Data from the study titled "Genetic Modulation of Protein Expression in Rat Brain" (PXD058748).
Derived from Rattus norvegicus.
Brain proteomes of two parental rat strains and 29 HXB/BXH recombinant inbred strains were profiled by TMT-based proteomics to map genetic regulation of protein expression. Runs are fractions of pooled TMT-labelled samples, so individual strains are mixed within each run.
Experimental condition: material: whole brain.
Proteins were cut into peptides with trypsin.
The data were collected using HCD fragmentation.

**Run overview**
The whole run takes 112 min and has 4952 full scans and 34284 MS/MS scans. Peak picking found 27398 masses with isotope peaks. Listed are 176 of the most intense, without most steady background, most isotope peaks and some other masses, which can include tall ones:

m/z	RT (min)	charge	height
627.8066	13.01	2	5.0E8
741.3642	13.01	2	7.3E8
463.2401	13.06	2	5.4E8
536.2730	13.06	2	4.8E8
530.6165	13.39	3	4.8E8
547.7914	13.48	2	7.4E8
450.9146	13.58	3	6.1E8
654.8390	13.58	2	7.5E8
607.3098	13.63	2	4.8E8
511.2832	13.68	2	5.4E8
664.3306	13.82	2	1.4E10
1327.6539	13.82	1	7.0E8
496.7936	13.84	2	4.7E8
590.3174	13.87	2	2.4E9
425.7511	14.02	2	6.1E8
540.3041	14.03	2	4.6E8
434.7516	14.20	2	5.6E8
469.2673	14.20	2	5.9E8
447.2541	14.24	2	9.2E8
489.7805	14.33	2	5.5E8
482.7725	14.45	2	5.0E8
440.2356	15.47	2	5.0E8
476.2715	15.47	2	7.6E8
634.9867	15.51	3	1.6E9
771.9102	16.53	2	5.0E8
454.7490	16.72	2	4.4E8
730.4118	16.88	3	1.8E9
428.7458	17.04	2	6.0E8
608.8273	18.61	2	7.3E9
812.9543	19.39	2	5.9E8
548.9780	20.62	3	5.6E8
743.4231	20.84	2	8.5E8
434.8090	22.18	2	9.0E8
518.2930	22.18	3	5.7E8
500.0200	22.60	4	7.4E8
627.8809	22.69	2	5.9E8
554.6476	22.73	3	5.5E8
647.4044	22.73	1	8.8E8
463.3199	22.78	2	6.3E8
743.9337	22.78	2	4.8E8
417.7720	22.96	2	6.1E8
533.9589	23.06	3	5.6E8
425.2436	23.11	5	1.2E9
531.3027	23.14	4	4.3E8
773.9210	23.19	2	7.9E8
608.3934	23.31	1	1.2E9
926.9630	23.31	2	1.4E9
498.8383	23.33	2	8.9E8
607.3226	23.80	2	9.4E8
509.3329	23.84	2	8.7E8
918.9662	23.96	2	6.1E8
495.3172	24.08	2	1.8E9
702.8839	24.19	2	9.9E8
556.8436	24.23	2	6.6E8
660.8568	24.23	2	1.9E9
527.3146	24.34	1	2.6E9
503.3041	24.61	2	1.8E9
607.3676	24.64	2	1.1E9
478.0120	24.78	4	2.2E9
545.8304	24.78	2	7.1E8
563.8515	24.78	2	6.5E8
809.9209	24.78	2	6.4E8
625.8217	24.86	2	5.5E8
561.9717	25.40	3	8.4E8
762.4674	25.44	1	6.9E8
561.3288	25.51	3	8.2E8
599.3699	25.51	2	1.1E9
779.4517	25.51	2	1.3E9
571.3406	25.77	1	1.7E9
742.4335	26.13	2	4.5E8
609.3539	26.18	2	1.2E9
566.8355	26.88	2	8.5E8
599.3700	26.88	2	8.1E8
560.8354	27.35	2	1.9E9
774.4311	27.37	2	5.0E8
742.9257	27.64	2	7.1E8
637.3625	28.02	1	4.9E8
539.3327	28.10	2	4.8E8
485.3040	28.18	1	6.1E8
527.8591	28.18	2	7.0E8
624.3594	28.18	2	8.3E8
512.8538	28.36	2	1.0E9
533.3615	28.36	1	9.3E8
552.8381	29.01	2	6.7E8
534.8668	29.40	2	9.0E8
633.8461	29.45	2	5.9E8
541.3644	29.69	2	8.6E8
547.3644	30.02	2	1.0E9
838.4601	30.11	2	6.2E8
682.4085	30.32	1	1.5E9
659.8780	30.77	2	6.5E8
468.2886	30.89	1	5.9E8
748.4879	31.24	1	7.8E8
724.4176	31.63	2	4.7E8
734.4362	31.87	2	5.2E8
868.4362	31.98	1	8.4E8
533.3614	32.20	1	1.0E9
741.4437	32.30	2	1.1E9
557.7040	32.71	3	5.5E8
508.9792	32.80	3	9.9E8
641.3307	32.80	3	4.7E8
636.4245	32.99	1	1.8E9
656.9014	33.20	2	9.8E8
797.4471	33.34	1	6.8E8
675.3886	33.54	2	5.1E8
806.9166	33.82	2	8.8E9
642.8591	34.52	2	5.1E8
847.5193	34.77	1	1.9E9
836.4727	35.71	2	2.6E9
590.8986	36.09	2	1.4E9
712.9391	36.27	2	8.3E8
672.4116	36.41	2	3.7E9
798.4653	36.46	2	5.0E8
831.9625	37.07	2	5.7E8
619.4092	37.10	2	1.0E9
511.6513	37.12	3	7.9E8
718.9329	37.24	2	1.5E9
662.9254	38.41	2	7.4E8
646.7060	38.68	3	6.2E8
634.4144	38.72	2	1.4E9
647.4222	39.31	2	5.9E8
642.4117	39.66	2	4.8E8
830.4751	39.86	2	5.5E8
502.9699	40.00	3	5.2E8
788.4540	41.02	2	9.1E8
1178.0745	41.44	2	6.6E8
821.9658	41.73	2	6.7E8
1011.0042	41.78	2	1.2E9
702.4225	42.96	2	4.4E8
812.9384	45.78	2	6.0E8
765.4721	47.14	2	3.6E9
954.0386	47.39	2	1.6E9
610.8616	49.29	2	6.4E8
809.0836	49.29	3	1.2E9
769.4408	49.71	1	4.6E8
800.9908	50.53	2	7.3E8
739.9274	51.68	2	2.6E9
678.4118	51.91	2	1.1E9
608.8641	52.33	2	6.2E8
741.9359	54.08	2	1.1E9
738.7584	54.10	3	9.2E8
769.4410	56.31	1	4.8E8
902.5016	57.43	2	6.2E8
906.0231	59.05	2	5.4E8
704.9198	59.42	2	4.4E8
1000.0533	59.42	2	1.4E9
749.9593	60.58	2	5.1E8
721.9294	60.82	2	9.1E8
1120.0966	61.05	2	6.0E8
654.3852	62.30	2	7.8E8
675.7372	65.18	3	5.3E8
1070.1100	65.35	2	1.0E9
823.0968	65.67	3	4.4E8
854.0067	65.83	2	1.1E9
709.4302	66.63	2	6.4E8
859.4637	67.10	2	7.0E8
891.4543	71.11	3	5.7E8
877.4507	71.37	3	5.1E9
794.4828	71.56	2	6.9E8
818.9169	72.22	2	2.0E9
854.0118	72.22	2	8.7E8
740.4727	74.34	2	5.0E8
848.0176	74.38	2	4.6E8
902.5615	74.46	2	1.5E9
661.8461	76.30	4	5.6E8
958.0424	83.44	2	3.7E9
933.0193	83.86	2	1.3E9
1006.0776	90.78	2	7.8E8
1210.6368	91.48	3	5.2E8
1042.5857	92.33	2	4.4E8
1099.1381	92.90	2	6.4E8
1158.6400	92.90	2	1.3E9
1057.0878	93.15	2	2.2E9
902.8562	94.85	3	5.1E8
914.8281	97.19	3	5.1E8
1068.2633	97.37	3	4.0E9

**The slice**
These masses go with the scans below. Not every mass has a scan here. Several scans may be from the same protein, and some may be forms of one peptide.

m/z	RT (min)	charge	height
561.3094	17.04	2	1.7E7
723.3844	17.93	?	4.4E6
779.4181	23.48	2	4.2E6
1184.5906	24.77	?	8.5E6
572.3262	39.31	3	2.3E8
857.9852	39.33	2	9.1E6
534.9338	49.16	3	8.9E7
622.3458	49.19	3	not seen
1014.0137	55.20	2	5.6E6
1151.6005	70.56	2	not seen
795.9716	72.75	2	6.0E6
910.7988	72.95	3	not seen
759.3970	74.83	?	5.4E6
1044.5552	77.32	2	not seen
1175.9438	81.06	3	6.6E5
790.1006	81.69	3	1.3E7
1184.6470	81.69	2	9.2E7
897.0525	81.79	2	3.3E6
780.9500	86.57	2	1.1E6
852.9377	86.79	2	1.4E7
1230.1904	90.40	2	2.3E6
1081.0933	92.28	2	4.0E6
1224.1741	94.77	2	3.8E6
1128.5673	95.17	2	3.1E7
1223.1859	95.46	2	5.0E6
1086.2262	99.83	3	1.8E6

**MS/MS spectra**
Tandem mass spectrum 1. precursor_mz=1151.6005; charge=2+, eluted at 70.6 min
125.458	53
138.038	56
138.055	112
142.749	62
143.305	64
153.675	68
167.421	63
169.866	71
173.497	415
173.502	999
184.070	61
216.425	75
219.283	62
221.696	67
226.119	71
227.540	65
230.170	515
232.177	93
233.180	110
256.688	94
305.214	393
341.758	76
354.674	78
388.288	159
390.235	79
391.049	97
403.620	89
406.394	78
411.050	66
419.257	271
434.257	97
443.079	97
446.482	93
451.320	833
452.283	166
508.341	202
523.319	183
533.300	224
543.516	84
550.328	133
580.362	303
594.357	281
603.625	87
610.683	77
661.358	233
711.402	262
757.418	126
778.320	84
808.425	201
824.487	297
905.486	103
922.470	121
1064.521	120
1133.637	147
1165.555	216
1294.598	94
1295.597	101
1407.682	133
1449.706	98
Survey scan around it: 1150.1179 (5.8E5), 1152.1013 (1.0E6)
Peak annotations: 451.320 is y_1 +K[TMTpro], 580.362 is y_2 +E, 711.402 is y_3 +M, 824.487 is y_4 +L, 419.257 is b_1 +[TMTpro]-N, 533.300 is b_2 +N, 661.358 is b_3 +Q, 808.425 is b_4 +F, 922.470 is b_5 +N, 1165.555 is b_7 +QD, 1294.598 is b_8 +E, 1407.682 is b_9 +L, 305.214 is intact tag, 1295.597 is b_8 13C
Call: [TMTpro]-NNQFNQDELALMEK[TMTpro] - 99%
Source protein: Tumor necrosis factor alpha-induced protein 8 (Tnfaip8, D4A9G3)

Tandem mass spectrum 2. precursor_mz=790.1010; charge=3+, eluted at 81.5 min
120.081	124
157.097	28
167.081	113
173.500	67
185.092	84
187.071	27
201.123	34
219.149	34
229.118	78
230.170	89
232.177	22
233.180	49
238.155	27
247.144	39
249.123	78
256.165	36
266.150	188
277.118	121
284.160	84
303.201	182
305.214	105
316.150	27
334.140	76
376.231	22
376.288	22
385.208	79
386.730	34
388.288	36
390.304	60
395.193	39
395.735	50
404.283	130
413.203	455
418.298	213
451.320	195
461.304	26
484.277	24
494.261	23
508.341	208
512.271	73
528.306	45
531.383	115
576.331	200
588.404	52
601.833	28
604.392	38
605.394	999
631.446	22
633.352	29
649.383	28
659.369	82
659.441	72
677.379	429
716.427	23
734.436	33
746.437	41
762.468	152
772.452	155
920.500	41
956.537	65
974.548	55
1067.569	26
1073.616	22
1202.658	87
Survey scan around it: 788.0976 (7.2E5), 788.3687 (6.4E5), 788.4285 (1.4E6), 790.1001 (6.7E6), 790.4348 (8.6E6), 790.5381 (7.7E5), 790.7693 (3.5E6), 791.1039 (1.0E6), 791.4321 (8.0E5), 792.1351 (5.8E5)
Peak annotations: 451.320 is y_1 +K[TMTpro], 508.341 is y_2 +G, 605.394 is y_3 +P, 303.201 is y_3++, 734.436 is y_4 +E, 920.500 is y_6 +EG, 1067.569 is y_7 +F, 404.283 is b_1 +[TMTpro]-V, 461.304 is b_2 +G, 576.331 is b_3 +D, 677.379 is b_4 +T, 974.548 is b_7 +IPS, 1073.616 is b_8 +V, 1202.658 is b_9 +E, 716.427 is y_4-H2O, 659.369 is b_4-H2O, 772.452 is b_5-H2O, 956.537 is b_7-H2O, 376.288 is a_1, 649.383 is a_4, 157.097 is int. PS-CO, 167.081 is int. PS-H2O, 185.092 is int. PS, 187.071 is int. EG, 201.123 is int. VE-CO, 219.149 is int. VF-CO, 229.118 is int. VE, 247.144 is int. VF, 249.123 is int. FE-CO, 266.150 is int. PSV-H2O, 277.118 is int. FE, 284.160 is int. PSV, 316.150 is int. SVE, 334.140 is int. FEG, 413.203 is int. PSVE, 512.271 is int. PSVEV, 120.081 is immonium F, 305.214 is intact tag
Call: [TMTpro]-VGDTIPSVEVFEGEPGK[TMTpro] - 99%
Source protein: Peroxiredoxin-5, mitochondrial (Prdx5, Q9R063)

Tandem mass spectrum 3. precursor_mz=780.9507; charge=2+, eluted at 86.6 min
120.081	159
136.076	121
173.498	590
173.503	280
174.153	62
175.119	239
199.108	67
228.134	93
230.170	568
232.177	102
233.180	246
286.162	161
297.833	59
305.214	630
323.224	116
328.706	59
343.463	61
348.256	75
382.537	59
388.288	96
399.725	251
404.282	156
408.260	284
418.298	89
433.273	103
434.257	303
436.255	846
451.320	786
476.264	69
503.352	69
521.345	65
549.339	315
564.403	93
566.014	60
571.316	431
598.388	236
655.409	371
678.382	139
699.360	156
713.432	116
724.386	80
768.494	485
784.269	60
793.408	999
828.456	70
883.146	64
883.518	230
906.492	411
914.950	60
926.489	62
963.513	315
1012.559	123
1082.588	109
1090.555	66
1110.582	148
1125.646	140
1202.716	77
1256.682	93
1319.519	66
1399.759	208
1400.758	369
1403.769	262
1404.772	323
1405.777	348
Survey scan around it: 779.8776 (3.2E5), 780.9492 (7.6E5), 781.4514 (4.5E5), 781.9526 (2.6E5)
Peak annotations: 451.320 is y_1 +K[TMTpro], 598.388 is y_2 +F, 655.409 is y_3 +G, 768.494 is y_4 +L, 883.518 is y_5 +D, 1012.559 is y_6 +E, 1125.646 is y_7 +L, 436.255 is b_1 +[TMTpro]-M, 549.339 is b_2 +L, 678.382 is b_3 +E, 793.408 is b_4 +D, 906.492 is b_5 +L, 963.513 is b_6 +G, 1110.582 is b_7 +F, 408.260 is a_1, 521.345 is a_2, 1082.588 is a_7, 120.081 is immonium F, 305.214 is intact tag
Call: [TMTpro]-MLEDLGFK[TMTpro] - 99%
Source protein: RanBP-type and C3HC4-type zinc finger-containing protein 1 (Rbck1, A6KHM8)

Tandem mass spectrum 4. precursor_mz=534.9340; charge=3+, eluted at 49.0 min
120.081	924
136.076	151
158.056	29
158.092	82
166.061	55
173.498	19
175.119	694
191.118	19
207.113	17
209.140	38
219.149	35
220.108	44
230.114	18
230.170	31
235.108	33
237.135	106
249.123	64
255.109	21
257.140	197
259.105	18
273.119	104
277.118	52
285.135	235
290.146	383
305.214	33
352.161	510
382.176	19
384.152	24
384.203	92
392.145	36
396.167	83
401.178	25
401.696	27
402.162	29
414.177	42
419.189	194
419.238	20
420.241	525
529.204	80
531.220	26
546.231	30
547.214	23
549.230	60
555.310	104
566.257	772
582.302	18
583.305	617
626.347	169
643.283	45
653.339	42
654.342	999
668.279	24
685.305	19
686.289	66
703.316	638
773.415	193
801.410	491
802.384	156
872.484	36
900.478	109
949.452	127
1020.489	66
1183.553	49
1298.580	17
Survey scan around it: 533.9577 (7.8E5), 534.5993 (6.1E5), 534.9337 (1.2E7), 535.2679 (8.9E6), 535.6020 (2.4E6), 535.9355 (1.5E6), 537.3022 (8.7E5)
Peak annotations: 175.119 is y_1 +R, 290.146 is y_2 +D, 419.189 is y_3 +E, 566.257 is y_4 +F, 703.316 is y_5 +H, 352.161 is y_5++, 802.384 is y_6 +V, 401.696 is y_6++, 949.452 is y_7 +F, 1020.489 is y_8 +A, 1183.553 is y_9 +Y, 420.241 is b_1 +[TMTpro]-D, 583.305 is b_2 +Y, 654.342 is b_3 +A, 801.410 is b_4 +F, 900.478 is b_5 +V, 158.092 is y_1-NH3, 273.119 is y_2-NH3, 401.178 is y_3-H2O, 402.162 is y_3-NH3, 549.230 is y_4-NH3, 685.305 is y_5-H2O, 686.289 is y_5-NH3, 555.310 is a_2, 626.347 is a_3, 773.415 is a_4, 872.484 is a_5, 207.113 is int. YA-CO, 209.140 is int. VH-CO, 235.108 is int. YA, 237.135 is int. VH, 249.123 is int. FE-CO, 257.140 is int. HF-CO, 259.105 is int. FE-H2O, 277.118 is int. FE, 285.135 is int. HF, 382.176 is int. YAF, 384.203 is int. FVH, 392.145 is int. FED, 396.167 is int. HFE-H2O, 414.177 is int. HFE, 529.204 is int. HFED, 120.081 is immonium F, 136.076 is immonium Y, 305.214 is intact tag
Call: [TMTpro]-DYAFVHFEDR - 99%
Source protein: Heterogeneous nuclear ribonucleoprotein Q (Hnrnpr, Q566E4)

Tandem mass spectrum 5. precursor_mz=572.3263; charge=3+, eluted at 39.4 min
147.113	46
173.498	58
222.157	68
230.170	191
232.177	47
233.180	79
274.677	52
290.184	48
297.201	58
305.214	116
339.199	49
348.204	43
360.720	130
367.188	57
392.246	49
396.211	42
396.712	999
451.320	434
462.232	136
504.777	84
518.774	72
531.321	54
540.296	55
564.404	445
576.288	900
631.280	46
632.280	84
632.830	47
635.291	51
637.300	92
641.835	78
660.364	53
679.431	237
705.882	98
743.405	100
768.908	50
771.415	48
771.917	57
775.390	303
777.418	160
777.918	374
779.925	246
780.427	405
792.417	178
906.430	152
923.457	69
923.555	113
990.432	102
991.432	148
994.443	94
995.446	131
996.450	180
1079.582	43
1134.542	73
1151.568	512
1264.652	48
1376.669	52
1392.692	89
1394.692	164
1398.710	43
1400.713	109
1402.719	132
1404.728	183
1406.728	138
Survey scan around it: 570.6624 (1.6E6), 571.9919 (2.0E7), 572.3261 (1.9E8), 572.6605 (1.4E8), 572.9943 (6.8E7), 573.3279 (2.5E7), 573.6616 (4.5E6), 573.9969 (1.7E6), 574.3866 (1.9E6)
Peak annotations: 451.320 is y_1 +K[TMTpro], 564.404 is y_2 +I, 679.431 is y_3 +D, 923.555 is y_5 +MI, 392.246 is b_1 +[TMTpro]-S, 274.677 is b_2++ +R, 339.199 is b_3++ +E, 792.417 is b_4 +D, 396.712 is b_4++, 923.457 is b_5 +M, 462.232 is b_5++, 518.774 is b_6++ +I, 1151.568 is b_7 +D, 576.288 is b_7++, 1264.652 is b_8 +I, 632.830 is b_8++, 531.321 is b_2-NH3, 660.364 is b_3-NH3, 775.390 is b_4-NH3, 906.430 is b_5-NH3, 1134.542 is b_7-NH3, 305.214 is intact tag
Call: [TMTpro]-SREDMIDIK[TMTpro] - 99%
Source protein: Ras-related protein Rab-6A (Rab6a, Q9WVB1)

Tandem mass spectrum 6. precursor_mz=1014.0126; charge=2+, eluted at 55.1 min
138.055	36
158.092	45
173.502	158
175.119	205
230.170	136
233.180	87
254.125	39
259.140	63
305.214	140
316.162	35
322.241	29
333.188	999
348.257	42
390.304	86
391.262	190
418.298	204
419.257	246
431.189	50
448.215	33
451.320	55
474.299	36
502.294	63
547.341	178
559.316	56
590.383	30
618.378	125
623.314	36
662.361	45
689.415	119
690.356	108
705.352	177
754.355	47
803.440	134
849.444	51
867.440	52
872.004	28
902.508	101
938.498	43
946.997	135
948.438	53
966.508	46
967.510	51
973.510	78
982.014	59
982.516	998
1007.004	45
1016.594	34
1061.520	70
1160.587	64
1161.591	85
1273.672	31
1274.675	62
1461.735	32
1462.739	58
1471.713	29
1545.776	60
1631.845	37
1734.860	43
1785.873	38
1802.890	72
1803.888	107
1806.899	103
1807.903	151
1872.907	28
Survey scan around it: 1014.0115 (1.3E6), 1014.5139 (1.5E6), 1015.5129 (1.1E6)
Peak annotations: 175.119 is y_1 +R, 333.188 is y_3 +GT, 448.215 is y_4 +D, 705.352 is y_7 +GSL, 948.438 is y_9 +NE, 1061.520 is y_10 +I, 1160.587 is y_11 +V, 1273.672 is y_12 +I, 1461.735 is y_14 +GM, 419.257 is b_1 +[TMTpro]-N, 623.314 is b_3 +M[Oxidation]G, 754.355 is b_4 +M, 867.440 is b_5 +I, 966.508 is b_6 +V, 158.092 is y_1-NH3, 259.140 is y_2-NH3, 316.162 is y_3-NH3, 431.189 is y_4-NH3, 502.294 is b_2-CH4SO, 559.316 is b_3-CH4SO, 690.356 is b_4-CH4SO, 803.440 is b_5-CH4SO, 902.508 is b_6-CH4SO, 391.262 is a_1, 982.014 is prec-CH4SO++, 305.214 is intact tag, 967.510 is b_6 13C, 1161.591 is y_11 13C
Call: [TMTpro]-NM[Oxidation]GMIVINEGSLDGTR - 98%
Source protein: Phospholipid-transporting ATPase (Atp8a1, A6JDA0)

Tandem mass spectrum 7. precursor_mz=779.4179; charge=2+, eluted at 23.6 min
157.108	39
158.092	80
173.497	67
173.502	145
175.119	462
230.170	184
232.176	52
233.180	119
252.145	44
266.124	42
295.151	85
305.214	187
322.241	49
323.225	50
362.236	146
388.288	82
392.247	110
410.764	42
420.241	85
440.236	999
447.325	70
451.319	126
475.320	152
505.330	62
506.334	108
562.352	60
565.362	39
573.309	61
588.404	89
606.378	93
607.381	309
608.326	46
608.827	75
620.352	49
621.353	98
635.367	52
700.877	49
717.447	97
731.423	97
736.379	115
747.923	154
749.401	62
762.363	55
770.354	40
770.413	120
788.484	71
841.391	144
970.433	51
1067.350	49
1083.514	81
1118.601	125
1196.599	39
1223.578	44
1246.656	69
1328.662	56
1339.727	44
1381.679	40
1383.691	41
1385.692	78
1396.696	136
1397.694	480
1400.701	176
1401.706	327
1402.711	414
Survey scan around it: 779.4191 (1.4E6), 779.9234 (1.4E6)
Peak annotations: 175.119 is y_1 +R, 440.236 is y_4 +GAH, 770.354 is y_7 +SQD, 841.391 is y_8 +A, 970.433 is y_9 +E, 1083.514 is y_10 +L, 1196.599 is y_11 +L, 362.236 is b_1 +[TMTpro]-G, 475.320 is b_2 +L, 588.404 is b_3 +L, 717.447 is b_4 +E, 788.484 is b_5 +A, 1118.601 is b_8 +SQD, 1246.656 is b_10 +GA, 157.108 is y_1-H2O, 158.092 is y_1-NH3, 295.151 is y_2-NH3, 447.325 is a_2, 770.413 is prec-H2O++, 266.124 is int. GAH, 305.214 is intact tag
Call: [TMTpro]-GLLEASQDGAHR - 99%
Source protein: Hedgehog acyltransferase-like (Hhatl, D4A9P9)

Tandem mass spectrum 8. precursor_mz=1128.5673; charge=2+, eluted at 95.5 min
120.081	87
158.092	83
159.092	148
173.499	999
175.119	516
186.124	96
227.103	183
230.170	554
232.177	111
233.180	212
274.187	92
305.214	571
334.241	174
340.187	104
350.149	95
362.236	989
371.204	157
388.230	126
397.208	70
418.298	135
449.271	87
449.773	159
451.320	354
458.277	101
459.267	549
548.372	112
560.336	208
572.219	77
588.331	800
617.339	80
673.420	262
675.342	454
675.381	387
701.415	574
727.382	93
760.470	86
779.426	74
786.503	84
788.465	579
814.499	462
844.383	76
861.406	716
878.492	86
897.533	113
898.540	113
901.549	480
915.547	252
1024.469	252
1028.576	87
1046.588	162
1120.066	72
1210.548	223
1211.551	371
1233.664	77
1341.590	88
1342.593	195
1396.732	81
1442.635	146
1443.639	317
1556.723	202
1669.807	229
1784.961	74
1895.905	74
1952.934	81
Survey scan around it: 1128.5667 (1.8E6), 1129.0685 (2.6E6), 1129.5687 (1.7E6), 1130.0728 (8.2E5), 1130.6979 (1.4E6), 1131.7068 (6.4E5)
Peak annotations: 175.119 is y_1 +R, 274.187 is y_2 +V, 388.230 is y_3 +N, 459.267 is y_4 +A, 675.342 is y_6 +SE, 861.406 is y_8 +GE, 1210.548 is y_10 +W[Oxidation]F, 1341.590 is y_11 +M, 1442.635 is y_12 +T, 362.236 is b_1 +[TMTpro]-G, 588.331 is b_3 +PE, 701.415 is b_4 +L, 814.499 is b_5 +L, 915.547 is b_6 +T, 1046.588 is b_7 +M, 158.092 is y_1-NH3, 371.204 is y_3-NH3, 844.383 is y_8-NH3, 897.533 is b_6-H2O, 1028.576 is b_7-H2O, 334.241 is a_1, 560.336 is a_3, 673.420 is a_4, 786.503 is a_5, 227.103 is int. PE, 340.187 is int. PEL, 350.149 is int. W[Oxidation]F, 120.081 is immonium F, 159.092 is immonium W, 305.214 is intact tag, 898.540 is b_6-H2O 13C
Call: [TMTpro]-GPELLTMW[Oxidation]FGESEANVR - 98%
Source protein: Transitional endoplasmic reticulum ATPase (Vcp, P46462)

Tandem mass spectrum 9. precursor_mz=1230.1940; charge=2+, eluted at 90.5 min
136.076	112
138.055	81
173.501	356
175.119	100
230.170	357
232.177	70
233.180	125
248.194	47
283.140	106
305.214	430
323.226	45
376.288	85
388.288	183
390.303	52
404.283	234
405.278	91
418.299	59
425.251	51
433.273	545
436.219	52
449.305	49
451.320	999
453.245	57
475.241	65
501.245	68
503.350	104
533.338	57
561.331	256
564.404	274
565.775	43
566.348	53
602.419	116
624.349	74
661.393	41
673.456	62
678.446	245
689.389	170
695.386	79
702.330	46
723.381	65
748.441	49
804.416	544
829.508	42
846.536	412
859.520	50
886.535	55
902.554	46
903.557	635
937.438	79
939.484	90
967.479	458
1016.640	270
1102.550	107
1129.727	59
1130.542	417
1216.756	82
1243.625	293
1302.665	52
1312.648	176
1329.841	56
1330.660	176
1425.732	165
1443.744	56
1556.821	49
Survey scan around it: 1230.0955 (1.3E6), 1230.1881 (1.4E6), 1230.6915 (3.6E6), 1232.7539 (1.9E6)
Peak annotations: 451.320 is y_1 +K[TMTpro], 564.404 is y_2 +I, 678.446 is y_3 +N, 846.536 is y_5 +PA, 903.557 is y_6 +G, 1016.640 is y_7 +L, 1129.727 is y_8 +I, 1216.756 is y_9 +S, 1329.841 is y_10 +L, 433.273 is b_1 +[TMTpro]-Q, 561.331 is b_2 +Q, 689.389 is b_3 +Q, 804.416 is b_4 +D, 967.479 is b_5 +Y, 1130.542 is b_6 +Y, 1243.625 is b_7 +L, 1330.660 is b_8 +S, 1443.744 is b_9 +I, 1556.821 is b_10 +L, 829.508 is y_5-NH3, 886.535 is y_6-NH3, 1312.648 is b_8-H2O, 1425.732 is b_9-H2O, 405.278 is a_1, 533.338 is a_2, 661.393 is a_3, 939.484 is a_5, 1102.550 is a_6, 1302.665 is a_8, 283.140 is int. PAN, 136.076 is immonium Y, 305.214 is intact tag
Call: [TMTpro]-QQQDYYLSILGPANIK[TMTpro] - 99%
Source protein: Ubiquitin carboxyl-terminal hydrolase 8 (Usp8, D3ZN39)

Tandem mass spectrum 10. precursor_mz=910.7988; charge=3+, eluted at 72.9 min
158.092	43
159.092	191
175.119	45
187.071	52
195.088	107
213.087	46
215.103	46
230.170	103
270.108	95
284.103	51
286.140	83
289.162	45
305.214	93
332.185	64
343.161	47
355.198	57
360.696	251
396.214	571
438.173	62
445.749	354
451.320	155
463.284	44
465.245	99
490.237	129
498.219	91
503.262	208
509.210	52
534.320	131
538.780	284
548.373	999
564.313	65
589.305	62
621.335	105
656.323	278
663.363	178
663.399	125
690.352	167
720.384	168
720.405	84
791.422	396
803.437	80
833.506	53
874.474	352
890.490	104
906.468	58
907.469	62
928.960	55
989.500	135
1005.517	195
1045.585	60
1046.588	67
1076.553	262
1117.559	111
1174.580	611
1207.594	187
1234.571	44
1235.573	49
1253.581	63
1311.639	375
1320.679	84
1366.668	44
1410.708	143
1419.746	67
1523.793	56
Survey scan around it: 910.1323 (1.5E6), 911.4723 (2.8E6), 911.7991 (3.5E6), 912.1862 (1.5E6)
Peak annotations: 175.119 is y_1 +R, 289.162 is y_3 +GG, 490.237 is y_5 +SN, 589.305 is y_6 +V, 690.352 is y_7 +T, 803.437 is y_8 +I, 874.474 is y_9 +A, 989.500 is y_10 +D, 1117.559 is y_11 +Q, 1174.580 is y_12 +G, 1311.639 is y_13 +H, 656.323 is y_13++, 1410.708 is y_14 +V, 1523.793 is y_15 +L, 463.284 is b_2 +[TMTpro]-GT, 534.320 is b_3 +A, 663.363 is b_4 +E, 720.384 is b_5 +G, 791.422 is b_6 +A, 890.490 is b_7 +V, 1005.517 is b_8 +D, 1076.553 is b_9 +A, 1207.594 is b_10 +M, 1320.679 is b_11 +L, 1419.746 is b_12 +V, 928.960 is b_16++, 158.092 is y_1-NH3, 187.071 is int. EG, 195.088 is int. HG, 215.103 is int. VD, 286.140 is int. AVD, 343.161 is int. GAVD, 438.173 is int. HGQD, 305.214 is intact tag
Call: [TMTpro]-GTAEGAVDAMLVHGQDAITVSNGGR - 99%
Source protein: ER membrane protein complex subunit 1 (Emc1, A0A8I5ZYA8)

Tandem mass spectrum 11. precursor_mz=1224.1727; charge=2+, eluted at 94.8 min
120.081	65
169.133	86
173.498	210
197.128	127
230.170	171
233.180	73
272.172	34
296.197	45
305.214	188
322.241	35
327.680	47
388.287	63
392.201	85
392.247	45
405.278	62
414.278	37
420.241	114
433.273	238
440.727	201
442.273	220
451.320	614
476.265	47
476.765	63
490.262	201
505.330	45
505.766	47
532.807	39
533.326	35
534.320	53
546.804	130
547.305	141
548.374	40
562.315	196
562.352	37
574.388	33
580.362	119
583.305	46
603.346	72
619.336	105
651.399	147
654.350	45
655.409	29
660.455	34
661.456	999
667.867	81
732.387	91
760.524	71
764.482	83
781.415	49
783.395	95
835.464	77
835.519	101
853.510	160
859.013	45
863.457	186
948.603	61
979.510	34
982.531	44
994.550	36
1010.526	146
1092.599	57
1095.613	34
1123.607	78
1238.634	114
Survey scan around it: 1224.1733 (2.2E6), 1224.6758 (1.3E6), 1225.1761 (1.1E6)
Peak annotations: 451.320 is y_1 +K[TMTpro], 661.456 is y_3 +PI, 760.524 is y_4 +V, 948.603 is y_6 +ST, 433.273 is b_1 +[TMTpro]-Q, 562.315 is b_2 +E, 619.336 is b_3 +G, 863.457 is b_5 +PF, 1010.526 is b_6 +F, 1123.607 is b_7 +L, 1238.634 is b_8 +D, 405.278 is a_1, 534.320 is a_2, 835.464 is a_5, 982.531 is a_6, 1095.613 is a_7, 169.133 is int. VP-CO, 197.128 is int. VP, 120.081 is immonium F, 305.214 is intact tag
Call: [TMTpro]-QEGPFFLDFNSTVPIK[TMTpro] - 99%
Source protein: Calpain-7 (Capn7, Q499T5)

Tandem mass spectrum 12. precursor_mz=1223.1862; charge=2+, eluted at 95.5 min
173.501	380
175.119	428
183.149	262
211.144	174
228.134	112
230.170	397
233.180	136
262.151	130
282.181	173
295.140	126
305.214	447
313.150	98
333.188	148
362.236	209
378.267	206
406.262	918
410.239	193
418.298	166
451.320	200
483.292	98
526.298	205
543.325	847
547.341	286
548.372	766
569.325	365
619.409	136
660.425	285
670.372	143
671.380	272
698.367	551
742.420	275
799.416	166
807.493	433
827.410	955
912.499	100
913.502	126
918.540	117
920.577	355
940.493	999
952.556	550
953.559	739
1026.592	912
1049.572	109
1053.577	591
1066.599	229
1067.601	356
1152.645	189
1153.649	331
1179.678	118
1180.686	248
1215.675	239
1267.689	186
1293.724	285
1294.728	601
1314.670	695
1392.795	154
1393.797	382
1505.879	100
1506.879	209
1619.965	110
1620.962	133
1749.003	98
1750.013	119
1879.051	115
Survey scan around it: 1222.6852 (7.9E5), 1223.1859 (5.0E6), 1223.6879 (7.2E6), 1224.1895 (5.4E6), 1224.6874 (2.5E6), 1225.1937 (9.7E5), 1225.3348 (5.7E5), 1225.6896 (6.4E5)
Peak annotations: 175.119 is y_1 +R, 262.151 is y_2 +S, 333.188 is y_3 +A, 543.325 is y_5 +PL, 671.380 is y_6 +Q, 742.420 is y_7 +A, 952.556 is y_9 +PI, 1066.599 is y_10 +N, 1179.678 is y_11 +L, 1293.724 is y_12 +N, 1392.795 is y_13 +V, 1505.879 is y_14 +L, 406.262 is b_1 +[TMTpro]-T, 569.325 is b_2 +Y, 698.367 is b_3 +E, 827.410 is b_4 +E, 940.493 is b_5 +L, 1053.577 is b_6 +L, 1152.645 is b_7 +V, 526.298 is y_5-NH3, 1049.572 is y_10-NH3, 378.267 is a_1, 670.372 is a_3, 799.416 is a_4, 912.499 is a_5, 183.149 is int. PI-CO, 211.144 is int. PI, 228.134 is int. NL, 282.181 is int. PIA, 410.239 is int. PIAQ, 305.214 is intact tag
Call: [TMTpro]-TYEELLVNLNPIAQPLASR - 99%
Source protein: H/ACA ribonucleoprotein complex subunit 2 (Nhp2, A6HE60)

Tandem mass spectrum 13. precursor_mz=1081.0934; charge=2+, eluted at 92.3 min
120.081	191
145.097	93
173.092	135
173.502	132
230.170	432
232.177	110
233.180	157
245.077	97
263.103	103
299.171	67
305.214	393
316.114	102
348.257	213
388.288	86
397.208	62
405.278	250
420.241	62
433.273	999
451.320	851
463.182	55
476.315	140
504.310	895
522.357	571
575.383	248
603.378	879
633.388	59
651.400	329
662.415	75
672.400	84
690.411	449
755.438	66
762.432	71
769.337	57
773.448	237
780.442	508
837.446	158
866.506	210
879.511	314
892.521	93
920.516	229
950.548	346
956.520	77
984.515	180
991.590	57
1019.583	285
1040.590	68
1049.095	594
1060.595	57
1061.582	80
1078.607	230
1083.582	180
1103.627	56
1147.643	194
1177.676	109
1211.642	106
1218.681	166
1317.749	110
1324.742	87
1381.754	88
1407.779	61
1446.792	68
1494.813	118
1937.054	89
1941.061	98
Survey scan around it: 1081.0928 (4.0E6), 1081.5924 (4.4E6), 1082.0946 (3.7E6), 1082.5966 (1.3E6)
Peak annotations: 451.320 is y_1 +K[TMTpro], 522.357 is y_2 +A, 651.400 is y_3 +E, 780.442 is y_4 +E, 879.511 is y_5 +V, 950.548 is y_6 +A, 1078.607 is y_7 +Q, 1177.676 is y_8 +V, 1324.742 is y_9 +F, 433.273 is b_1 +[TMTpro]-Q, 504.310 is b_2 +A, 603.378 is b_3 +V, 690.411 is b_4 +S, 837.446 is b_5 +M[Oxidation], 984.515 is b_6 +F, 1083.582 is b_7 +V, 1211.642 is b_8 +Q, 1381.754 is b_10 +AV, 633.388 is y_3-H2O, 762.432 is y_4-H2O, 1060.595 is y_7-H2O, 1061.582 is y_7-NH3, 1407.779 is y_10-CH4SO, 1494.813 is y_11-CH4SO, 672.400 is b_4-H2O, 773.448 is b_5-CH4SO, 920.516 is b_6-CH4SO, 1019.583 is b_7-CH4SO, 1147.643 is b_8-CH4SO, 1218.681 is b_9-CH4SO, 1317.749 is b_10-CH4SO, 1446.792 is b_11-CH4SO, 405.278 is a_1, 476.315 is a_2, 575.383 is a_3, 662.415 is a_4, 956.520 is a_6, 1049.095 is prec-CH4SO++, 299.171 is int. VQA, 120.081 is immonium F, 305.214 is intact tag
Call: [TMTpro]-QAVSM[Oxidation]FVQAVEEAK[TMTpro] - 99%
Source protein: Alpha-aminoadipic semialdehyde dehydrogenase (Aldh7a1, Q64057)

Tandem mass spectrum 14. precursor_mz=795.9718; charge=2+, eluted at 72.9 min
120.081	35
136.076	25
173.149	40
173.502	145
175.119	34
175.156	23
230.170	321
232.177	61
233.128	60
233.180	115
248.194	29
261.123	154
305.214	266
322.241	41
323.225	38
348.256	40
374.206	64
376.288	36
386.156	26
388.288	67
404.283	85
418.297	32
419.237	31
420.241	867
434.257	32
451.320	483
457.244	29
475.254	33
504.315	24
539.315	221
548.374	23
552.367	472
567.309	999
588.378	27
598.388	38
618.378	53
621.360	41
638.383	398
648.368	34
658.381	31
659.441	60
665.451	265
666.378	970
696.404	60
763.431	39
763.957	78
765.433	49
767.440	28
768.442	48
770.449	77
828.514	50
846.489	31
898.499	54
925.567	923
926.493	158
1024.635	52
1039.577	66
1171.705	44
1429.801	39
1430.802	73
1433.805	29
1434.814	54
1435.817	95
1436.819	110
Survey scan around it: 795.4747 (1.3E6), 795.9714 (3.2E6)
Peak annotations: 451.320 is y_1 +K[TMTpro], 552.367 is y_2 +T, 665.451 is y_3 +I, 828.514 is y_4 +Y, 925.567 is y_5 +P, 1024.635 is y_6 +V, 1171.705 is y_7 +F, 420.241 is b_1 +[TMTpro]-D, 567.309 is b_2 +F, 666.378 is b_3 +V, 763.431 is b_4 +P, 926.493 is b_5 +Y, 1039.577 is b_6 +I, 648.368 is b_3-H2O, 539.315 is a_2, 638.383 is a_3, 898.499 is a_5, 233.128 is int. PY-CO, 261.123 is int. PY, 374.206 is int. PYI, 475.254 is int. PYIT, 120.081 is immonium F, 136.076 is immonium Y, 305.214 is intact tag
Call: [TMTpro]-DFVPYITK[TMTpro] - 99%
Source protein: Tuberin (Tsc2, P49816)

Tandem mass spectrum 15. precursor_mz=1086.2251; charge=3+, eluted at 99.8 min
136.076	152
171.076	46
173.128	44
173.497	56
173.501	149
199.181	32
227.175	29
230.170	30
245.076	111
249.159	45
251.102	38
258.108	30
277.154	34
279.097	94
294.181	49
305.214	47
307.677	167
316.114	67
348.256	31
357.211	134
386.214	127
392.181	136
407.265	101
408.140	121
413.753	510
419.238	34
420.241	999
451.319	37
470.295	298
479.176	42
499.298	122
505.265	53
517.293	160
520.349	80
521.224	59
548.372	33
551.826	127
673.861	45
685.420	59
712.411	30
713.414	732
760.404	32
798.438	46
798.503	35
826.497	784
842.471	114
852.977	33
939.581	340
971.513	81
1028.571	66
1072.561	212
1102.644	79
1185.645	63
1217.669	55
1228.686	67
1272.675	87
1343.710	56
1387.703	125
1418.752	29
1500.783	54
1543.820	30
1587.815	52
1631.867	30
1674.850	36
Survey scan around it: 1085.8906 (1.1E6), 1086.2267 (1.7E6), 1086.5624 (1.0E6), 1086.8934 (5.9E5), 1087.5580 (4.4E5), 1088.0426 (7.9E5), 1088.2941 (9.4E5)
Peak annotations: 420.241 is b_1 +[TMTpro]-D, 517.293 is b_2 +P, 713.414 is b_4 +PV, 826.497 is b_5 +I, 939.581 is b_6 +L, 1102.644 is b_7 +Y, 1217.669 is b_8 +D, 386.214 is y_4-CH4SO, 499.298 is y_5-CH4SO, 760.404 is y_7-NH3, 842.471 is y_8-CH4SO, 971.513 is y_9-CH4SO, 1072.561 is y_10-CH4SO, 1185.645 is y_11-CH4SO, 1272.675 is y_12-CH4SO, 1387.703 is y_13-CH4SO, 1500.783 is b_11-H2O, 1587.815 is b_12-H2O, 1674.850 is b_13-H2O, 685.420 is a_4, 798.503 is a_5, 199.181 is int. IL-CO, 227.175 is int. IL, 245.076 is int. DE, 249.159 is int. LY-CO, 251.102 is int. YD-CO, 277.154 is int. LY, 279.097 is int. YD, 294.181 is int. PPV, 316.114 is int. DEA, 392.181 is int. LYD, 407.265 is int. PPVI, 408.140 is int. YDE, 479.176 is int. YDEA, 505.265 is int. ILYD, 520.349 is int. PPVIL, 521.224 is int. LYDE, 136.076 is immonium Y, 305.214 is intact tag
Call: [TMTpro]-DPPVILYDEATSSLDSITEETILGAM[Oxidation]R - 90%
Source protein: Iron-sulfur clusters transporter ABCB7, mitochondrial (Abcb7, Q704E8)

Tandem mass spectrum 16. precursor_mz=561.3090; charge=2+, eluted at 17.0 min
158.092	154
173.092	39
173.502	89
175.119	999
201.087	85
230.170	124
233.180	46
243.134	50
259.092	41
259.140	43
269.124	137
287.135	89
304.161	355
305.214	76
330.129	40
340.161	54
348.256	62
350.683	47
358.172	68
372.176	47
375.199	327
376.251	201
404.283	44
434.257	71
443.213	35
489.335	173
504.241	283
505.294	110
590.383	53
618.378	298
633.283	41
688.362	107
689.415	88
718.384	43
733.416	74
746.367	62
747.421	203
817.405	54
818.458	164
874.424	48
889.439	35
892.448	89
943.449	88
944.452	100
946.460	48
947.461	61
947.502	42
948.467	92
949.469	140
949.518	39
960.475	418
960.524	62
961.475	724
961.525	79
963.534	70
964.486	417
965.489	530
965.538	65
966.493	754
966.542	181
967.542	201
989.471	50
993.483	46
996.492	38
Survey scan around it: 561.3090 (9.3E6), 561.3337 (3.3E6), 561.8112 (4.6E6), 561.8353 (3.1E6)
Peak annotations: 175.119 is y_1 +R, 304.161 is y_2 +E, 375.199 is y_3 +A, 504.241 is y_4 +E, 633.283 is y_5 +E, 746.367 is y_6 +I, 376.251 is b_1 +[TMTpro]-A, 489.335 is b_2 +I, 618.378 is b_3 +E, 747.421 is b_4 +E, 818.458 is b_5 +A, 947.502 is b_6 +E, 158.092 is y_1-NH3, 287.135 is y_2-NH3, 358.172 is y_3-NH3, 348.256 is a_1, 590.383 is a_3, 330.129 is int. EEA, 372.176 is int. IEE, 443.213 is int. IEEA, 305.214 is intact tag
Call: [TMTpro]-AIEEAER - 85%; else [TMTpro]-ALEEAER - 15%
The I/L forms fit the peaks equally well.
Source protein: Ubiquitin carboxyl-terminal hydrolase 8 (Usp8, D3ZN39)

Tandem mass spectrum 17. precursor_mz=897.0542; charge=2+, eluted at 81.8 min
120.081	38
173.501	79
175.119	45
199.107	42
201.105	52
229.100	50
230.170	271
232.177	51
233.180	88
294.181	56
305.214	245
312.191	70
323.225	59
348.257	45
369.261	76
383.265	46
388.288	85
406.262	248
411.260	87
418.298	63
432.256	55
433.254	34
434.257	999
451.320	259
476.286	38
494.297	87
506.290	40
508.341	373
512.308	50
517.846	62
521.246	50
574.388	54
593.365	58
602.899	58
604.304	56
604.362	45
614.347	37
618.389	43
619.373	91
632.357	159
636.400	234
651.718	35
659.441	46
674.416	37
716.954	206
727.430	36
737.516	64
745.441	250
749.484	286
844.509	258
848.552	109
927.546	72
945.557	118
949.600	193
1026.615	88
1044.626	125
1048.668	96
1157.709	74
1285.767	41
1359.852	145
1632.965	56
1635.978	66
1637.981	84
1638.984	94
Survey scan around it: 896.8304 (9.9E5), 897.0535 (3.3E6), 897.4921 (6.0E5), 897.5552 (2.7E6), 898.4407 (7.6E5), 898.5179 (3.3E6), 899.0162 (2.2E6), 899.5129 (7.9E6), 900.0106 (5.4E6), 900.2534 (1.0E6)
Peak annotations: 451.320 is y_1 +K[TMTpro], 508.341 is y_2 +G, 636.400 is y_3 +Q, 749.484 is y_4 +L, 848.552 is y_5 +V, 949.600 is y_6 +T, 1048.668 is y_7 +V, 1359.852 is y_10 +PTL, 434.257 is b_1 +[TMTpro]-E, 632.357 is b_3 +PT, 745.441 is b_4 +L, 844.509 is b_5 +V, 945.557 is b_6 +T, 1044.626 is b_7 +V, 1157.709 is b_8 +L, 1285.767 is b_9 +Q, 618.389 is y_3-H2O, 619.373 is y_3-NH3, 614.347 is b_3-H2O, 727.430 is b_4-H2O, 927.546 is b_6-H2O, 1026.615 is b_7-H2O, 406.262 is a_1, 604.362 is a_3, 199.107 is int. PT, 294.181 is int. PTL-H2O, 312.191 is int. PTL, 411.260 is int. PTLV, 512.308 is int. PTLVT, 305.214 is intact tag
Call: [TMTpro]-EPTLVTVLQGK[TMTpro] - 99%
Source protein: HECT and RLD domain containing E3 ubiquitin protein ligase family member 1 (Herc1, A0A0G2JTT6)

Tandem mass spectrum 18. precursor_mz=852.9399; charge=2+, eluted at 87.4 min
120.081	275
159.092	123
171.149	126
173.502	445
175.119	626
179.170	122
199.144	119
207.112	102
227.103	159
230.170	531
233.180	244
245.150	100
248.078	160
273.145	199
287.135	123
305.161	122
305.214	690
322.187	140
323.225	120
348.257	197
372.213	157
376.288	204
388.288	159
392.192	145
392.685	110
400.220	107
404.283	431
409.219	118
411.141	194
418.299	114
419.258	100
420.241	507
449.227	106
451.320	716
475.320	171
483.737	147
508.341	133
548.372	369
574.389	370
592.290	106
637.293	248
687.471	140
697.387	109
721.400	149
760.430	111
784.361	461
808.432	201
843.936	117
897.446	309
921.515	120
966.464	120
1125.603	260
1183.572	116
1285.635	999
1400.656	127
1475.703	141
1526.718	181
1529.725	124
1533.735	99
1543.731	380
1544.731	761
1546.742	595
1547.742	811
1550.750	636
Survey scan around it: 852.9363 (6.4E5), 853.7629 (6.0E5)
Peak annotations: 175.119 is y_1 +R, 322.187 is y_2 +F, 409.219 is y_3 +S, 721.400 is y_6 +QAL, 808.432 is y_7 +S, 921.515 is y_8 +L, 1125.603 is y_10 +GF, 1285.635 is y_11 +C[Carbamidomethyl], 420.241 is b_1 +[TMTpro]-D, 637.293 is b_3 +C[Carbamidomethyl]G, 784.361 is b_4 +F, 897.446 is b_5 +L, 1183.572 is b_8 +SQA, 305.161 is y_2-NH3, 392.192 is y_3-NH3, 966.464 is b_6-H2O, 843.936 is prec-H2O++, 287.135 is int. SQA, 400.220 is int. LSQA, 120.081 is immonium F, 305.214 is intact tag
Call: [TMTpro]-DC[Carbamidomethyl]GFLSQALSFR - 99%
Source protein: Disks large homolog 4 (Dlg4, P31016)

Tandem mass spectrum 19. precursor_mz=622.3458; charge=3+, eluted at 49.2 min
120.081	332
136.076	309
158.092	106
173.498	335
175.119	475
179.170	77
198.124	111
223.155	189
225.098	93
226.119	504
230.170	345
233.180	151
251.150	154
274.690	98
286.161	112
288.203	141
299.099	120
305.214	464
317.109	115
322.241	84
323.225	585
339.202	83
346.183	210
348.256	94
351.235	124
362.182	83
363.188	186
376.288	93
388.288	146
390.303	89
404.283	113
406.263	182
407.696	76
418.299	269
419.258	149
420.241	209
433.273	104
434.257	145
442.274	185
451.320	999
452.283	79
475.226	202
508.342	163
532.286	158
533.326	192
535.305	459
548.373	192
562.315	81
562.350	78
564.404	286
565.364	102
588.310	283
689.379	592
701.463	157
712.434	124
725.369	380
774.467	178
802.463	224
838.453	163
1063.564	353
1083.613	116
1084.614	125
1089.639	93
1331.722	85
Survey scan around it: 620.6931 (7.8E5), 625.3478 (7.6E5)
Peak annotations: 175.119 is y_1 +R, 346.183 is y_3 +GN, 475.226 is y_4 +E, 588.310 is y_5 +L, 725.369 is y_6 +H, 363.188 is y_6++, 838.453 is y_7 +I, 1063.564 is y_9 +PQ, 532.286 is y_9++, 406.263 is b_1 +[TMTpro]-T, 535.305 is b_2 +E, 689.379 is b_4 +PG, 802.463 is b_5 +L, 158.092 is y_1-NH3, 774.467 is a_5, 339.202 is int. LPQ, 452.283 is int. LPQI, 305.214 is intact tag
Call: [TMTpro]-TEPGLPQIHLEGNR - 99%
Source protein: Sidekick cell adhesion molecule 1 (Sdk1, A0A8I6A427)

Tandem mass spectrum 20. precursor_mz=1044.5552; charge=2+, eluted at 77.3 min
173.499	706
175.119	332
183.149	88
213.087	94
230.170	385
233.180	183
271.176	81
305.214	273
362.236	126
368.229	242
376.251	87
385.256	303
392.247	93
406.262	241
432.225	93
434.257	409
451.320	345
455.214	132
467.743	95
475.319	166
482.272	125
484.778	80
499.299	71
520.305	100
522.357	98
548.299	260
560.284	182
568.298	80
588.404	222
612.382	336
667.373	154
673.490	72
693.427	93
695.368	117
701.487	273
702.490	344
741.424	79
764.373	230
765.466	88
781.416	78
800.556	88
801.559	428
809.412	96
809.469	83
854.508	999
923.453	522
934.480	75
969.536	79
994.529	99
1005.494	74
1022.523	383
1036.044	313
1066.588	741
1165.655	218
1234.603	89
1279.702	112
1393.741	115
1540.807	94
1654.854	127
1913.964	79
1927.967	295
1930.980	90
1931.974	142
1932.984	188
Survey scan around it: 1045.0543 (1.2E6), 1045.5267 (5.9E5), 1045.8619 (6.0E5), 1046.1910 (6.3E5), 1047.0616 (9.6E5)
Peak annotations: 175.119 is y_1 +R, 385.256 is y_3 +PI, 499.299 is y_4 +N, 612.382 is y_5 +L, 741.424 is y_6 +E, 854.508 is y_7 +L, 969.536 is y_8 +D, 1066.588 is y_9 +P, 1165.655 is y_10 +V, 1279.702 is y_11 +N, 1393.741 is y_12 +N, 1540.807 is y_13 +F, 1654.854 is y_14 +N, 434.257 is b_1 +[TMTpro]-E, 548.299 is b_2 +N, 695.368 is b_3 +F, 809.412 is b_4 +N, 923.453 is b_5 +N, 1022.523 is b_6 +V, 1234.603 is b_8 +PD, 271.176 is y_2-NH3, 368.229 is y_3-NH3, 482.272 is y_4-NH3, 1005.494 is b_6-NH3, 406.262 is a_1, 520.305 is a_2, 667.373 is a_3, 781.416 is a_4, 994.529 is a_6, 1036.044 is prec-NH3++, 213.087 is int. PD, 455.214 is int. PDLE, 568.298 is int. PDLEL, 305.214 is intact tag
Call: [TMTpro]-ENFNNVPDLELNPIR - 99%
Source protein: Calcineurin B homologous protein 3 (Tesc, A0ABK0LJW1)

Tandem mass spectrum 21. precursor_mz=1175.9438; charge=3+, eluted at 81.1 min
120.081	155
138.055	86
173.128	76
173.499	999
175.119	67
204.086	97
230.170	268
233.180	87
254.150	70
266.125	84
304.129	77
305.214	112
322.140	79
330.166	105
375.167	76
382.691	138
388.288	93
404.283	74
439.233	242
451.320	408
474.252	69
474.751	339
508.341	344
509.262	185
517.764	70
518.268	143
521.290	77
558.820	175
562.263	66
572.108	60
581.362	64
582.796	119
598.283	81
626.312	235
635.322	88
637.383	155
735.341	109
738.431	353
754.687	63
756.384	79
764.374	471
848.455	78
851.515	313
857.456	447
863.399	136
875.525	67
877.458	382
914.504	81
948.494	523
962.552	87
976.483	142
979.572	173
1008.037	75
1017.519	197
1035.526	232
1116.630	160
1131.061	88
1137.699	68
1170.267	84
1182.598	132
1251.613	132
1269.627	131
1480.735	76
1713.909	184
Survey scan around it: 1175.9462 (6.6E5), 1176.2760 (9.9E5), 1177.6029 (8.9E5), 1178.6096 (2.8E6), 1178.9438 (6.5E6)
Peak annotations: 451.320 is y_1 +K[TMTpro], 508.341 is y_2 +G, 637.383 is y_3 +E, 738.431 is y_4 +T, 851.515 is y_5 +I, 979.572 is y_6 +Q, 1116.630 is y_7 +H, 558.820 is y_7++, 1713.909 is y_13, 857.456 is y_13++, 1008.037 is y_16++ +STL, 521.290 is b_2 +[TMTpro]-SE, 764.374 is b_4 +NE, 877.458 is b_5 +I, 948.494 is b_6 +A, 1035.526 is b_7 +S, 1182.598 is b_8 +F, 1269.627 is b_9 +S, 962.552 is y_6-NH3, 848.455 is y_13-H2O++, 1017.519 is b_7-H2O, 1251.613 is b_9-H2O, 1170.267 is prec-NH3+++, 254.150 is int. PGV, 266.125 is int. QH, 304.129 is int. SFS-H2O, 322.140 is int. SFS, 330.166 is int. SLE, 598.283 is int. PGVESQ, 120.081 is immonium F, 305.214 is intact tag
Call: [TMTpro]-SENEIASFSLESTLPGVESQHQITEGK[TMTpro] - 99%
Source protein: HECT and RLD domain containing E3 ubiquitin protein ligase family member 1 (Herc1, A0A0G2JTT6)

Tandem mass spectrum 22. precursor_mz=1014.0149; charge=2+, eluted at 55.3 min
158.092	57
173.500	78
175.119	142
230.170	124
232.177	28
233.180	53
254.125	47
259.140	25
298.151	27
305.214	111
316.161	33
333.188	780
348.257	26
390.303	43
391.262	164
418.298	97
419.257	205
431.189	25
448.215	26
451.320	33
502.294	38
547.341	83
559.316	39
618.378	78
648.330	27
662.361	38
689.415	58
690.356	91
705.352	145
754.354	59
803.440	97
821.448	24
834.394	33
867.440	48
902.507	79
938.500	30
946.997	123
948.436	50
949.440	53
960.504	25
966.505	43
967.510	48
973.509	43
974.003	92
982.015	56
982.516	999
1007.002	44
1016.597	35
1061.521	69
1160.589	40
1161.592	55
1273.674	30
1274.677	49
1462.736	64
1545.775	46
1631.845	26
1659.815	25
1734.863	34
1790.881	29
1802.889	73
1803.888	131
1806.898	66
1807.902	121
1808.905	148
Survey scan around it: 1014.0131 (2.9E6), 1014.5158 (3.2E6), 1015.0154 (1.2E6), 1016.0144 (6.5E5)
The same precursor as scan 6 and at about the same time. A modification may sit on another residue here, which would move the fragments between the two sites. Recurring here: that scan's y_1, y_3, y_4, y_7, y_9, y_10, y_11 and y_12.
Peak annotations: 175.119 is y_1 +R, 333.188 is y_3 +GT, 448.215 is y_4 +D, 648.330 is y_6 +SL, 705.352 is y_7 +G, 834.394 is y_8 +E, 948.436 is y_9 +N, 1061.521 is y_10 +I, 1160.589 is y_11 +V, 1273.674 is y_12 +I, 419.257 is b_1 +[TMTpro]-N, 754.354 is b_4 +MGM[Oxidation], 867.440 is b_5 +I, 966.505 is b_6 +V, 158.092 is y_1-NH3, 259.140 is y_2-NH3, 316.161 is y_3-NH3, 431.189 is y_4-NH3, 690.356 is b_4-CH4SO, 803.440 is b_5-CH4SO, 902.507 is b_6-CH4SO, 391.262 is a_1, 982.015 is prec-CH4SO++, 305.214 is intact tag, 949.440 is y_9 13C, 967.510 is b_6 13C, 1161.592 is y_11 13C
Call: [TMTpro]-NMGM[Oxidation]IVINEGSLDGTR - 70%; else [TMTpro]-NM[Oxidation]GMIVINEGSLDGTR - 25%
The doubt is over which residue is modified.
Source protein: Phospholipid-transporting ATPase (Atp8a1, A6JDA0)

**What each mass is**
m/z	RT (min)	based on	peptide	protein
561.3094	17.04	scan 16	[TMTpro]-AIEEAER	Usp8
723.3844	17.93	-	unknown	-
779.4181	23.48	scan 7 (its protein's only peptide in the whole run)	[TMTpro]-GLLEASQDGAHR	Hhatl (rests on one peptide)
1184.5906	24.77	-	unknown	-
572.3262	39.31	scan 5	[TMTpro]-SREDMIDIK[TMTpro]	Rab6a
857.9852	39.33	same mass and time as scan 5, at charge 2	[TMTpro]-SREDMIDIK[TMTpro]	Rab6a
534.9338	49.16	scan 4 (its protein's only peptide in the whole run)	[TMTpro]-DYAFVHFEDR	Hnrnpr (rests on one peptide)
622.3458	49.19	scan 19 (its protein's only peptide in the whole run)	[TMTpro]-TEPGLPQIHLEGNR	Sdk1 (rests on one peptide)
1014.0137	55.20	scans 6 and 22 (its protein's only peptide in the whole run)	[TMTpro]-NM[Oxidation]GMIVINEGSLDGTR	Atp8a1 (rests on one peptide)
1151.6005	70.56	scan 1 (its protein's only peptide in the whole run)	[TMTpro]-NNQFNQDELALMEK[TMTpro]	Tnfaip8 (rests on one peptide)
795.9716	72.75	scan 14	[TMTpro]-DFVPYITK[TMTpro]	Tsc2
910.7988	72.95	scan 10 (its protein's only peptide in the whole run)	[TMTpro]-GTAEGAVDAMLVHGQDAITVSNGGR	Emc1 (rests on one peptide)
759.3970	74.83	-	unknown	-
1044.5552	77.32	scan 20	[TMTpro]-ENFNNVPDLELNPIR	Tesc
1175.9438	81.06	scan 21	[TMTpro]-SENEIASFSLESTLPGVESQHQITEGK[TMTpro]	Herc1
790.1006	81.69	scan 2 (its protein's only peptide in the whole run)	[TMTpro]-VGDTIPSVEVFEGEPGK[TMTpro]	Prdx5 (rests on one peptide)
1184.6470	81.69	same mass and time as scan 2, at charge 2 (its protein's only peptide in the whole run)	[TMTpro]-VGDTIPSVEVFEGEPGK[TMTpro]	Prdx5 (rests on one peptide)
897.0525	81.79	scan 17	[TMTpro]-EPTLVTVLQGK[TMTpro]	Herc1
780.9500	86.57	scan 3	[TMTpro]-MLEDLGFK[TMTpro]	Rbck1
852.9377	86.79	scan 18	[TMTpro]-DC[Carbamidomethyl]GFLSQALSFR	Dlg4
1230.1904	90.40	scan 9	[TMTpro]-QQQDYYLSILGPANIK[TMTpro]	Usp8
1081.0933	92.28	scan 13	[TMTpro]-QAVSM[Oxidation]FVQAVEEAK[TMTpro]	Aldh7a1
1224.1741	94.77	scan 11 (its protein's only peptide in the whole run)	[TMTpro]-QEGPFFLDFNSTVPIK[TMTpro]	Capn7 (rests on one peptide)
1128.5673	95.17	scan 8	[TMTpro]-GPELLTMW[Oxidation]FGESEANVR	Vcp
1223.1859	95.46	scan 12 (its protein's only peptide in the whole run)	[TMTpro]-TYEELLVNLNPIAQPLASR	Nhp2 (rests on one peptide)
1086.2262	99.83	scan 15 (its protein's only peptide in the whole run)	[TMTpro]-DPPVILYDEATSSLDSITEETILGAM[Oxidation]R	Abcb7 (rests on one peptide)

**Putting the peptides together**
- Scans 9 and 16: 2 peptides of Ubiquitin carboxyl-terminal hydrolase 8 (Usp8, D3ZN39). These scans cover residues 81-96 and 98-104 of its 1081 residues.
- Scans 17 and 21: 2 peptides of HECT and RLD domain containing E3 ubiquitin protein ligase family member 1 (Herc1, A0A0G2JTT6). These scans cover residues 2457-2483 and 4341-4351 of its 4869 residues.